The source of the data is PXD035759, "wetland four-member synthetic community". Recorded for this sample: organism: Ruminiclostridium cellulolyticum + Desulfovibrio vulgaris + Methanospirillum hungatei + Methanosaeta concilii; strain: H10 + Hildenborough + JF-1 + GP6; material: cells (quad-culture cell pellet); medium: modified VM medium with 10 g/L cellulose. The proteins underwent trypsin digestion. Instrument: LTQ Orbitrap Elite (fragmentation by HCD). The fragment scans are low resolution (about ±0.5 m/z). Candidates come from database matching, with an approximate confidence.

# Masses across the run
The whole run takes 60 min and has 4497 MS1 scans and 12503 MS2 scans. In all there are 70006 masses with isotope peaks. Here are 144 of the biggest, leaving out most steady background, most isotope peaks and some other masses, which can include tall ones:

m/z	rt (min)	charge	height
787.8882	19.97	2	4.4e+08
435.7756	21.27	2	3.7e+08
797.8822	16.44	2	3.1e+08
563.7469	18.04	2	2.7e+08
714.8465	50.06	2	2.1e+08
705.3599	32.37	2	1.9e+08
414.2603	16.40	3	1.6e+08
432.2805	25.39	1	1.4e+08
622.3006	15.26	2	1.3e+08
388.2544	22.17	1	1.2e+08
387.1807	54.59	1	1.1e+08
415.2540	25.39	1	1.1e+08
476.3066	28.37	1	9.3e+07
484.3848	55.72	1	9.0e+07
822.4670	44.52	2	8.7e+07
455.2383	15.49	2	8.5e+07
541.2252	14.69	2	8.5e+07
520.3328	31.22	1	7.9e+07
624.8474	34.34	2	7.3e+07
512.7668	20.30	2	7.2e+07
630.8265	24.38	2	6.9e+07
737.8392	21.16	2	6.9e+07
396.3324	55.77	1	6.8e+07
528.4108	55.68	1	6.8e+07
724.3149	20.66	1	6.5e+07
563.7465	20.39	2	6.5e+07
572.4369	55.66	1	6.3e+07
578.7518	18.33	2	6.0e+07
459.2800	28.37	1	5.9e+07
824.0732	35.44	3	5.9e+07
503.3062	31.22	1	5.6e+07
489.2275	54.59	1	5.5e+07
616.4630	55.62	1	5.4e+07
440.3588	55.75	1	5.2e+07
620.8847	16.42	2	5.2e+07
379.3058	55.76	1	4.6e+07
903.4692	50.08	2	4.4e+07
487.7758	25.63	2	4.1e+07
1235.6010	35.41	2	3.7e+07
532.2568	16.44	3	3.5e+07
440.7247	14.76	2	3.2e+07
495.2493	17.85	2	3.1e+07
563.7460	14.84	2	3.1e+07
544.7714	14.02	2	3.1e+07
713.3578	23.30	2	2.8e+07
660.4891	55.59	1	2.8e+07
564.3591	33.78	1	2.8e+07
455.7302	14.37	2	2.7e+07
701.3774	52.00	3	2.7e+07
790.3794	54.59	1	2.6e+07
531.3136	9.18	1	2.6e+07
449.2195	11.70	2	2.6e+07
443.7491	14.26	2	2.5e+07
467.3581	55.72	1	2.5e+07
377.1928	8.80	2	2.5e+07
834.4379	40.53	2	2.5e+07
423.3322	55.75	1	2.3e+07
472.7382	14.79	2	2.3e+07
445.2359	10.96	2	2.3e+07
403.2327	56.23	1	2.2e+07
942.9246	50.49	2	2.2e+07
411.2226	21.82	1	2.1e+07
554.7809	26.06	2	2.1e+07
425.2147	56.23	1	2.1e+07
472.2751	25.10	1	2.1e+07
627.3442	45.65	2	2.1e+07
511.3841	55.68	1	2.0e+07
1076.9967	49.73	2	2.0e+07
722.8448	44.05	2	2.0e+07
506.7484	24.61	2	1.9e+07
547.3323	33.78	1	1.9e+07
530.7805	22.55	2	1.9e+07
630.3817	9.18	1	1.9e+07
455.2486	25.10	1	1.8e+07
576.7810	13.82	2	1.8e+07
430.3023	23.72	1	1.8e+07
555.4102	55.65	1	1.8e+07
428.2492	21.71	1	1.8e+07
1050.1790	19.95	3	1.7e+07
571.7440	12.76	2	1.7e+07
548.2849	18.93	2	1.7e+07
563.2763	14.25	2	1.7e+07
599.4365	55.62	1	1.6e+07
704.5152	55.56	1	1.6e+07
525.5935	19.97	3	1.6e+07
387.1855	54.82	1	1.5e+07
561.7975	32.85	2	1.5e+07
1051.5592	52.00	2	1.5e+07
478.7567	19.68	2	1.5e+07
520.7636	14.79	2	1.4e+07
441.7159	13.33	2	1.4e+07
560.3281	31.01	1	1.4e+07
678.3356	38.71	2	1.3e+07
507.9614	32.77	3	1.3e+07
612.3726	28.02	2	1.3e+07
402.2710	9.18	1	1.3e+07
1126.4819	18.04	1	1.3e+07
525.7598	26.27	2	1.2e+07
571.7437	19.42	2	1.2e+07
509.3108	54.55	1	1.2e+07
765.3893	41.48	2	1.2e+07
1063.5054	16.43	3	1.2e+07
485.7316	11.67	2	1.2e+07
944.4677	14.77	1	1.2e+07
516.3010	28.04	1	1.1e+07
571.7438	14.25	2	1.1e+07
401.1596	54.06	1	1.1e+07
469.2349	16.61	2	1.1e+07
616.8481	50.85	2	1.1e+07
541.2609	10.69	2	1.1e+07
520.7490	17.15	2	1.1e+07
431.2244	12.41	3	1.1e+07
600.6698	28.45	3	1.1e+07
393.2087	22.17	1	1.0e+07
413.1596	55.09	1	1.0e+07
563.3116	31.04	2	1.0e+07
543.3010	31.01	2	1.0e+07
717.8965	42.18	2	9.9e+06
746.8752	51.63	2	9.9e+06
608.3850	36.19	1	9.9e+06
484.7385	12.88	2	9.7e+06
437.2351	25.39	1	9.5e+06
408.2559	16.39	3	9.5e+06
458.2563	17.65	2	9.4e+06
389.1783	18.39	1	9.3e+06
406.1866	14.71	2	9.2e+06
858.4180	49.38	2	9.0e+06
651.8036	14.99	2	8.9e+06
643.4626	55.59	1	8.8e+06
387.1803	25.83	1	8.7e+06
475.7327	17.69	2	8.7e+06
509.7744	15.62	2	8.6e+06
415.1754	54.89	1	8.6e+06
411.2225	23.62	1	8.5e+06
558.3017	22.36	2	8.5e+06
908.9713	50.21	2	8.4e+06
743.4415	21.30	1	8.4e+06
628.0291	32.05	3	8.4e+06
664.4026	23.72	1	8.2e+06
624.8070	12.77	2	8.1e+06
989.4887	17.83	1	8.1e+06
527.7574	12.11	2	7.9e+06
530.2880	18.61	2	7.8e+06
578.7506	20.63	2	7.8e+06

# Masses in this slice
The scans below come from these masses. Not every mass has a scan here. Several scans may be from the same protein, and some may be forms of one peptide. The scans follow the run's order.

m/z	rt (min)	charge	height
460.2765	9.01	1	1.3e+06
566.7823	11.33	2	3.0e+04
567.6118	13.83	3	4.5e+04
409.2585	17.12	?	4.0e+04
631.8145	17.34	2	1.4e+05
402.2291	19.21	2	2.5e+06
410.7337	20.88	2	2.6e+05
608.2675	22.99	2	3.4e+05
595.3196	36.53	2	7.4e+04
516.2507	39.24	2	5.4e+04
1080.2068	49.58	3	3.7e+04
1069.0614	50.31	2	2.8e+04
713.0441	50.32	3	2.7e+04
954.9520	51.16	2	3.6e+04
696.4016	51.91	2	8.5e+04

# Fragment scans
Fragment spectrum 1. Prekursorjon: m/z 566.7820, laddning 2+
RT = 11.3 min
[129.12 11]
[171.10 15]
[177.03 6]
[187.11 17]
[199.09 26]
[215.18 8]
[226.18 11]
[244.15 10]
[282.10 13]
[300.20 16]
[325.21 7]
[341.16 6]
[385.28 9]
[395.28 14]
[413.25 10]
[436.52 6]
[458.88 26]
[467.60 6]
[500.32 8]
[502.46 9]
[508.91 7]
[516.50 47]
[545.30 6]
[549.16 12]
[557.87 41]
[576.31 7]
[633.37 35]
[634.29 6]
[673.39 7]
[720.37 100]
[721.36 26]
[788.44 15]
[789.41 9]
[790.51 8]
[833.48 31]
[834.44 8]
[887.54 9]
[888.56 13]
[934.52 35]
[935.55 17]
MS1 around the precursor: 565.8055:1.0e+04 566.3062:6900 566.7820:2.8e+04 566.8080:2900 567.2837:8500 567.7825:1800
Possible identities:
- TPTISGGESQR - 0.90
From: UvrABC system protein A (Ccel_2342, B8I5E2)
Matched peaks: [(171.10, "a(2)"), (199.09, "b(2)"), (282.10, "b(3)-H2O"), (300.20, "b(3)"), (385.28, "a(4)"), (395.28, "b(4)-H2O"), (413.25, "b(4)"), (458.88, "y(9)-H2O++"), (500.32, "b(5)"), (516.50, "y(10)++"), (557.87, "precursor-H2O++"), (576.31, "y(5)"), (633.37, "y(6)"), (634.29, "y(6) 13C"), (720.37, "y(7)"), (721.36, "y(7) 13C"), (833.48, "y(8)"), (834.44, "y(8) 13C"), (934.52, "y(9)"), (935.55, "y(9) 13C")]

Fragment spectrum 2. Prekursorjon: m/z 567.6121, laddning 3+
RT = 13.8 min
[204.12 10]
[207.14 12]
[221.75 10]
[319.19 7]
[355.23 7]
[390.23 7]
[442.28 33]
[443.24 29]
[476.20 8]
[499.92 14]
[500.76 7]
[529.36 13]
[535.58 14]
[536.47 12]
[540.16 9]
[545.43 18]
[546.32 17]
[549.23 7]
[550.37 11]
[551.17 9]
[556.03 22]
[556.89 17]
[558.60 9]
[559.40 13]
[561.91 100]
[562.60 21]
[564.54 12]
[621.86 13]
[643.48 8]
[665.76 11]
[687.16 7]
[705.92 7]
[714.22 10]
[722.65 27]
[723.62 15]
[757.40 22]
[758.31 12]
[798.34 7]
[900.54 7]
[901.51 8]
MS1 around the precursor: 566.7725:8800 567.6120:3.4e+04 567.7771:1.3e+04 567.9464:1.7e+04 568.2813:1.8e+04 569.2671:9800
Possible identities:
- QENSDELKNNSPGIR - 0.99
From: DNA mismatch repair protein MutL (mutL, B8I2Q4)
Matched peaks: [(221.75, "y(4)++"), (355.23, "b(3)-NH3"), (442.28, "y(4)"), (499.92, "y(9)++"), (529.36, "y(5)"), (561.91, "precursor-H2O+++"), (564.54, "y(10)++"), (643.48, "y(6)"), (665.76, "y(12)++"), (722.65, "y(13)++"), (757.40, "y(7)"), (758.31, "y(7) 13C"), (798.34, "b(7)-H2O")]

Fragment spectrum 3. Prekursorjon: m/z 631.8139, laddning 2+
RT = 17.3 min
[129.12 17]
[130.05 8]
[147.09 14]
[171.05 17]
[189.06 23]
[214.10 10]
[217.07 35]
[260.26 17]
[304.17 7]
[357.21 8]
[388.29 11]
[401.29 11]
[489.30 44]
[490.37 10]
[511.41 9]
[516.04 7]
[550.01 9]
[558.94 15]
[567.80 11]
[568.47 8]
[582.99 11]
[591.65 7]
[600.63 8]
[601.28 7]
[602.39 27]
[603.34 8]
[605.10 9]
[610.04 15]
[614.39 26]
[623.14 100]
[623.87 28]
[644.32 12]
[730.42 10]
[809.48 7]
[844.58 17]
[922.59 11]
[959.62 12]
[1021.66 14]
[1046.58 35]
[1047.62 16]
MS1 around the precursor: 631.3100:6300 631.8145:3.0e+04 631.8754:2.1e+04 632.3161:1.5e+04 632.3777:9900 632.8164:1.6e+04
Possible identities:
- TDSDNQITQLK - 0.99
From: Tox-SHH domain-containing protein (Ccel_2400, B8I5J4)
Matched peaks: [(129.12, "y(1)-H2O"), (147.09, "y(1)"), (189.06, "a(2)"), (217.07, "b(2)"), (260.26, "y(2)"), (304.17, "b(3)"), (388.29, "y(3)"), (401.29, "b(4)-H2O"), (489.30, "y(4)"), (490.37, "y(4) 13C"), (516.04, "b(5)-NH3"), (602.39, "y(5)"), (603.34, "y(5) 13C"), (623.14, "precursor-H2O++"), (644.32, "b(6)-NH3"), (730.42, "y(6)"), (844.58, "y(7)"), (959.62, "y(8)"), (1046.58, "y(9)"), (1047.62, "y(9) 13C")]

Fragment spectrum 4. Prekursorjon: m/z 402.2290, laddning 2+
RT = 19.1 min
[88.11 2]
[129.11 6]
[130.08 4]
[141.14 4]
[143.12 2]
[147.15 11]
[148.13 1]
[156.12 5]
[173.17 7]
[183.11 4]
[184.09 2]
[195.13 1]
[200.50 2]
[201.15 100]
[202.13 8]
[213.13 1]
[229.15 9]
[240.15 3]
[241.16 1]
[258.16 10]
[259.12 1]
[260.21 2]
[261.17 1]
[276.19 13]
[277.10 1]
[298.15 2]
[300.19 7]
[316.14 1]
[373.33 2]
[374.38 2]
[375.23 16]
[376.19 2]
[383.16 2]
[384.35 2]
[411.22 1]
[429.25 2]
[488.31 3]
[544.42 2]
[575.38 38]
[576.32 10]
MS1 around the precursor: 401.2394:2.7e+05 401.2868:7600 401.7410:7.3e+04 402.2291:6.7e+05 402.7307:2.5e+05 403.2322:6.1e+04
Possible identities:
- DISIVEK - 0.80
From: Extracellular solute-binding protein family 3 (Ccel_0885, B8I8M4), if the peptide is right
Matched peaks: [(88.11, "a(1)"), (129.11, "y(1)-H2O"), (147.15, "y(1)"), (201.15, "a(2)"), (229.15, "b(2)"), (258.16, "y(2)-H2O"), (276.19, "y(2)"), (375.23, "y(3)"), (376.19, "y(3) 13C"), (429.25, "b(4)"), (488.31, "y(4)"), (575.38, "y(5)"), (576.32, "y(5) 13C")]

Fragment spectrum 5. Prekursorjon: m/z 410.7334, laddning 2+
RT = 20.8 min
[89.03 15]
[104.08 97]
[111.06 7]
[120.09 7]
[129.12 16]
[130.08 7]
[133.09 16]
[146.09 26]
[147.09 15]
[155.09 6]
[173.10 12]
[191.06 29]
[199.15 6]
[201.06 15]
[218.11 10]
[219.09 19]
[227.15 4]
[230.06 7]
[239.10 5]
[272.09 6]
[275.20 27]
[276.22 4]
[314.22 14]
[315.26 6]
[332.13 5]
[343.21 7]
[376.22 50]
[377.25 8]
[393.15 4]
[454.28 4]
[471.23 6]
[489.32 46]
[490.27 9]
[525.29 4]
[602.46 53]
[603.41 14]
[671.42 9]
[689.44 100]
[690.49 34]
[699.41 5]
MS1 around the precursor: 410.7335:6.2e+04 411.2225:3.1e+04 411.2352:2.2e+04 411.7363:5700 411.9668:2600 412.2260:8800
Possible identities:
- MSLLTGAK - 0.99
From: DNA gyrase/topoisomerase IV subunit A (Ccel_1399, B8I1F5)
Matched peaks: [(129.12, "y(1)-H2O"), (147.09, "y(1)"), (191.06, "a(2)"), (201.06, "b(2)-H2O"), (218.11, "y(2)"), (219.09, "b(2)"), (275.20, "y(3)"), (314.22, "b(3)-H2O"), (332.13, "b(3)"), (376.22, "y(4)"), (377.25, "y(4) 13C"), (471.23, "y(5)-H2O"), (489.32, "y(5)"), (490.27, "y(5) 13C"), (602.46, "y(6)"), (671.42, "y(7)-H2O"), (689.44, "y(7)"), (690.49, "y(7) 13C")]

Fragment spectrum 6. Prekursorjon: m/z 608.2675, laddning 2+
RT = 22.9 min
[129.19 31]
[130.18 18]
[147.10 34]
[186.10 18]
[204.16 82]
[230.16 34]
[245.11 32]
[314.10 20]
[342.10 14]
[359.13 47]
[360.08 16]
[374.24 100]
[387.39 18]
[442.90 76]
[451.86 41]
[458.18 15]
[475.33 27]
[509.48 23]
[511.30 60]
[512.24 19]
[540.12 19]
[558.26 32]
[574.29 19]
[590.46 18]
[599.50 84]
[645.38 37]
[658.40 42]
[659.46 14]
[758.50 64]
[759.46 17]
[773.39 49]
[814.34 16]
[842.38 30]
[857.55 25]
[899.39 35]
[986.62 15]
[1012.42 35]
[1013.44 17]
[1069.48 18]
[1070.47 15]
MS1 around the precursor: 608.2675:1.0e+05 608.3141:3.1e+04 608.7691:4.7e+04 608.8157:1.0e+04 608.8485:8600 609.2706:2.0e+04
Possible identities:
- [-17.0265]-QSDEDFHGLGK - 0.99
From: Cellulosome anchoring protein cohesin region (Ccel_1543, B8I269)
Matched peaks: [(129.19, "y(1)-H2O"), (147.10, "y(1)"), (186.10, "y(2)-H2O"), (204.16, "y(2)"), (314.10, "b(3)"), (374.24, "y(4)"), (387.39, "y(7)++"), (451.86, "y(8)++"), (509.48, "y(9)++"), (511.30, "y(5)"), (512.24, "y(5) 13C"), (540.12, "b(5)-H2O"), (558.26, "b(5)"), (599.50, "precursor-H2O++"), (658.40, "y(6)"), (659.46, "y(6) 13C"), (773.39, "y(7)"), (814.34, "a(7)"), (842.38, "b(7)"), (899.39, "b(8)"), (1012.42, "b(9)"), (1013.44, "b(9) 13C"), (1069.48, "b(10)"), (1070.47, "b(10) 13C")]

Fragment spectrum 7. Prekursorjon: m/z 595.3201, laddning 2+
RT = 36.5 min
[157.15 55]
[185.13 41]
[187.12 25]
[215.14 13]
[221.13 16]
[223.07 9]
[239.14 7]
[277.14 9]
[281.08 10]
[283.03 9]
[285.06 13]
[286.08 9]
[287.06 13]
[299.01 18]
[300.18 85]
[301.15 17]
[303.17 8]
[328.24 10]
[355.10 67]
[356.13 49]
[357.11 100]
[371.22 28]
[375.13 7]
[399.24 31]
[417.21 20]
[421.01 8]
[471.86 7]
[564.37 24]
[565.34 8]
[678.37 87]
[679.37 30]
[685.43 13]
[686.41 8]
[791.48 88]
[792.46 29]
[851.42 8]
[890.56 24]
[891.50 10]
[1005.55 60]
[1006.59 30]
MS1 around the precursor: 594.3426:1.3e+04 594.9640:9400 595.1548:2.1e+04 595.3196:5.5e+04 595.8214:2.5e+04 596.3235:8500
Possible identities:
- ALDVINFNAGR - 0.99
From: Phosphohexomutase (Ccel_1179, B8I036)
Matched peaks: [(157.15, "a(2) or y(1)-H2O"), (185.13, "b(2)"), (215.14, "y(2)-NH3"), (300.18, "b(3)"), (303.17, "y(3)"), (371.22, "a(4)"), (399.24, "b(4)"), (417.21, "y(4)"), (564.37, "y(5)"), (565.34, "y(5) 13C"), (678.37, "y(6)"), (679.37, "y(6) 13C"), (791.48, "y(7)"), (792.46, "y(7) 13C"), (890.56, "y(8)"), (891.50, "y(8) 13C"), (1005.55, "y(9)"), (1006.59, "y(9) 13C")]

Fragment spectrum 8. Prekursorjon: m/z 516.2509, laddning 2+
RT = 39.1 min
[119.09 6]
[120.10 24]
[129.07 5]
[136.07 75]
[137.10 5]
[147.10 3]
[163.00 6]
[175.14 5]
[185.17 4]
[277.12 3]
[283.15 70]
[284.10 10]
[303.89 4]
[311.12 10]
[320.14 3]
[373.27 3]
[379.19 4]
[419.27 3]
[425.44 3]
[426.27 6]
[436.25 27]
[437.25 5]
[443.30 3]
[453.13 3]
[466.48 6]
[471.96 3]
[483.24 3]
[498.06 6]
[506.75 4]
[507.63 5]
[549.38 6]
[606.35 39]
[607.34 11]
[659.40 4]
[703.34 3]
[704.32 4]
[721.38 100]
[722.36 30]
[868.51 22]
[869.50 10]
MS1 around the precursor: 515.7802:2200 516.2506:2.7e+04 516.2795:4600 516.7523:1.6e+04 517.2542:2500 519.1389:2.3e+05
Possible identities:
- YFDGLGGFR - 0.99
From: Tox-SHH domain-containing protein (Ccel_2400, B8I5J4)
Matched peaks: [(120.10, "imm. F"), (175.14, "y(1)"), (283.15, "a(2)"), (311.12, "b(2)"), (379.19, "y(3)"), (419.27, "y(4)-NH3"), (426.27, "b(3)"), (436.25, "y(4)"), (437.25, "y(4) 13C"), (483.24, "b(4)"), (549.38, "y(5)"), (606.35, "y(6)"), (607.34, "y(6) 13C"), (703.34, "y(7)-H2O"), (704.32, "y(7)-NH3"), (721.38, "y(7)"), (722.36, "y(7) 13C"), (868.51, "y(8)"), (869.50, "y(8) 13C")]

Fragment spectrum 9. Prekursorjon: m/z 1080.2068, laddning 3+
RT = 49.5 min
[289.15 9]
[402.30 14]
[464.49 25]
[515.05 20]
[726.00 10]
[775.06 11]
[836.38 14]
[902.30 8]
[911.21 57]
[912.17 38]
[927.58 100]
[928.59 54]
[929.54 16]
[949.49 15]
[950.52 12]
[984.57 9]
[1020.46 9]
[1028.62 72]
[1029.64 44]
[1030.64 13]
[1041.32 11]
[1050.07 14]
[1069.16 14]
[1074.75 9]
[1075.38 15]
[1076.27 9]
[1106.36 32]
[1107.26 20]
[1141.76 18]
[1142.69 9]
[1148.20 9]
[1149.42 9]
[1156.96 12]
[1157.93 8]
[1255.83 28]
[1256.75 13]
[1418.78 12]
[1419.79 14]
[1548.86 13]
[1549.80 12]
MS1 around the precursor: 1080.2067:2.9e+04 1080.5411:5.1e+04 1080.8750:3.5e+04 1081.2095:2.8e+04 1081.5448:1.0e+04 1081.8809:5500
Possible identities:
- ADLDQGHVIADSLGGVSNAYNITPQNSVLNR - 0.90
From: Type VII secretion system protein EssD-like domain-containing protein (Ccel_0408, B8I5X5)
Matched peaks: [(289.15, "y(2)"), (402.30, "y(3)"), (464.49, "y(8)++"), (515.05, "y(9)++"), (775.06, "b(16)++"), (836.38, "b(8)"), (911.21, "b(19)++"), (927.58, "y(8)"), (928.59, "y(8) 13C"), (949.49, "b(9)"), (950.52, "b(9) 13C"), (1020.46, "b(10)"), (1028.62, "y(9)"), (1029.64, "y(9) 13C"), (1106.36, "b(22)++"), (1141.76, "y(10)"), (1142.69, "y(10) 13C"), (1156.96, "b(23)++"), (1255.83, "y(11)"), (1256.75, "y(11) 13C"), (1418.78, "y(12)"), (1548.86, "b(16)"), (1549.80, "b(16) 13C")]

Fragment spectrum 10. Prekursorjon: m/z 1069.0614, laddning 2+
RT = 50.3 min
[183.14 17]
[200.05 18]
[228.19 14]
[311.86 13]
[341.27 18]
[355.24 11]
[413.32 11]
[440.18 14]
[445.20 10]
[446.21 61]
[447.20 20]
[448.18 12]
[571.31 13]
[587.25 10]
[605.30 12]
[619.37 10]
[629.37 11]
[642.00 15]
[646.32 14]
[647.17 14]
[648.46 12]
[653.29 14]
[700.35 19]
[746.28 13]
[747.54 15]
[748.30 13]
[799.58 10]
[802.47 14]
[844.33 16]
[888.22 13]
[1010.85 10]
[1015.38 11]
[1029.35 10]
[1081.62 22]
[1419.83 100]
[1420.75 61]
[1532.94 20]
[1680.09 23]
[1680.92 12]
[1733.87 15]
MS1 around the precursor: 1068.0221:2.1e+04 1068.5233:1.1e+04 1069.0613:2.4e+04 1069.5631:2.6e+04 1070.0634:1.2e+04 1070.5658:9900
Possible identities:
- AGETVFLPAAVGEYTVSGQLK - 0.90
From: Phosphohexomutase (Ccel_1179, B8I036)
Matched peaks: [(341.27, "b(4)-H2O"), (440.18, "b(5)-H2O"), (445.20, "y(4)"), (587.25, "b(6)-H2O"), (605.30, "b(6)"), (700.35, "b(7)-H2O"), (1081.62, "y(10)"), (1419.83, "y(14)"), (1420.75, "y(14) 13C"), (1532.94, "y(15)"), (1680.09, "y(16)"), (1680.92, "y(16) 13C")]

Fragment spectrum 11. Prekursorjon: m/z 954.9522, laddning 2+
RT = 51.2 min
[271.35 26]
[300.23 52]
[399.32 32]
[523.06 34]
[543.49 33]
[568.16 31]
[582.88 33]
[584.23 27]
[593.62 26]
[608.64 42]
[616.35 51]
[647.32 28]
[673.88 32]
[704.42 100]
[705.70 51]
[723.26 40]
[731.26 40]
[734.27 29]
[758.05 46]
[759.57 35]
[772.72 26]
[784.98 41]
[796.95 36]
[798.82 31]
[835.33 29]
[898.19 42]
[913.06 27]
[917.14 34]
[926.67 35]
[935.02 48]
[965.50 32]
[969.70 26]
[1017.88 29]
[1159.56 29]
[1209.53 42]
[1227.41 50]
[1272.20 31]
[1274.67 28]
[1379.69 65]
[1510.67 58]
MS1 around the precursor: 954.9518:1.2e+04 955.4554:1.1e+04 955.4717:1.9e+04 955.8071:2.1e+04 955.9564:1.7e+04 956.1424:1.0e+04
Possible identities:
- GELVMGLDENFPPMGFR - 0.90
From: Extracellular solute-binding protein family 3 (Ccel_0885, B8I8M4)
Matched peaks: [(300.23, "b(3)"), (399.32, "b(4)"), (704.42, "y(6)"), (926.67, "y(16)++"), (965.50, "y(8)"), (1209.53, "y(10)"), (1274.67, "a(12)"), (1379.69, "y(12)"), (1510.67, "y(13)")]

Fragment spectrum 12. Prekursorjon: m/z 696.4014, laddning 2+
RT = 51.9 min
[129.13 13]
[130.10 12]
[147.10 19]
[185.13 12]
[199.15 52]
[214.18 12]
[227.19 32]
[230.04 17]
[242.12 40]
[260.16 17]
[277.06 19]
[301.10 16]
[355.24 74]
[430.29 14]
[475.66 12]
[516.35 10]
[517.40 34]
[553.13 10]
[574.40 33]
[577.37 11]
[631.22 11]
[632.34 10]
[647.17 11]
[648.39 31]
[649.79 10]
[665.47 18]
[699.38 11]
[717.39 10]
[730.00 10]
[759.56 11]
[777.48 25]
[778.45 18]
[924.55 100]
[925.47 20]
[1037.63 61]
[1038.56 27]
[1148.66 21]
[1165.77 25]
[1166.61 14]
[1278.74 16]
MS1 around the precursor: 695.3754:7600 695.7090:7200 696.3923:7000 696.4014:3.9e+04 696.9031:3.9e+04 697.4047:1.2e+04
Possible identities:
- ILQIFEMSGILK - 0.99
From: Anti-sigma F factor antagonist (Ccel_2286, B8I4W9)
Matched peaks: [(129.13, "y(1)-H2O"), (147.10, "y(1)"), (199.15, "a(2)"), (227.19, "b(2)"), (242.12, "y(2)-H2O"), (260.16, "y(2)"), (355.24, "b(3)"), (430.29, "y(4)"), (517.40, "y(5)"), (574.40, "y(10)-H2O++"), (648.39, "y(6)"), (777.48, "y(7)"), (924.55, "y(8)"), (925.47, "y(8) 13C"), (1037.63, "y(9)"), (1038.56, "y(9) 13C"), (1148.66, "y(10)-NH3"), (1165.77, "y(10)"), (1166.61, "y(10) 13C"), (1278.74, "y(11)")]

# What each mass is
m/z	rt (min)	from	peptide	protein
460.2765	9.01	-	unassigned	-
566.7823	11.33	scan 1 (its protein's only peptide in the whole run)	TPTISGGESQR	UvrABC system protein A (B8I5E2) (rests on one peptide)
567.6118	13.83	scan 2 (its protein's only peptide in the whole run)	QENSDELKNNSPGIR	mutL (rests on one peptide)
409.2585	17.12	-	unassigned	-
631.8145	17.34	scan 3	TDSDNQITQLK	Tox-SHH domain-containing protein (B8I5J4)
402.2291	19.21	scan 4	DISIVEK (uncertain)	Extracellular solute-binding protein family 3 (B8I8M4), if the peptide is right
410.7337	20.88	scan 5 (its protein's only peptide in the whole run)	MSLLTGAK	DNA gyrase/topoisomerase IV subunit A (B8I1F5) (rests on one peptide)
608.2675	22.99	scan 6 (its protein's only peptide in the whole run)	[-17.0265]-QSDEDFHGLGK	Cellulosome anchoring protein cohesin region (B8I269) (rests on one peptide)
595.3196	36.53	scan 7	ALDVINFNAGR	Phosphohexomutase (B8I036)
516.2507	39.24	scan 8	YFDGLGGFR	Tox-SHH domain-containing protein (B8I5J4)
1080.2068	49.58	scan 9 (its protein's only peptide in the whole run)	ADLDQGHVIADSLGGVSNAYNITPQNSVLNR	Type VII secretion system protein EssD-like domain-containing protein (B8I5X5) (rests on one peptide)
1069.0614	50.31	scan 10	AGETVFLPAAVGEYTVSGQLK	Phosphohexomutase (B8I036)
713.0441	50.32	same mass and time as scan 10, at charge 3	AGETVFLPAAVGEYTVSGQLK	Phosphohexomutase (B8I036)
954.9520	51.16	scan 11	GELVMGLDENFPPMGFR	Extracellular solute-binding protein family 3 (B8I8M4)
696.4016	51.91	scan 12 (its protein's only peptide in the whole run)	ILQIFEMSGILK	Anti-sigma F factor antagonist (B8I4W9) (rests on one peptide)

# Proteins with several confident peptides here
- Scans 3 and 8: 2 peptides of Tox-SHH domain-containing protein (Ccel_2400, B8I5J4). These scans cover residues 531-541 and 1325-1333 of its 1333 residues.
- Scans 7 and 10: 2 peptides of Phosphohexomutase (Ccel_1179, B8I036). These scans cover residues 216-226 and 296-316 of its 349 residues.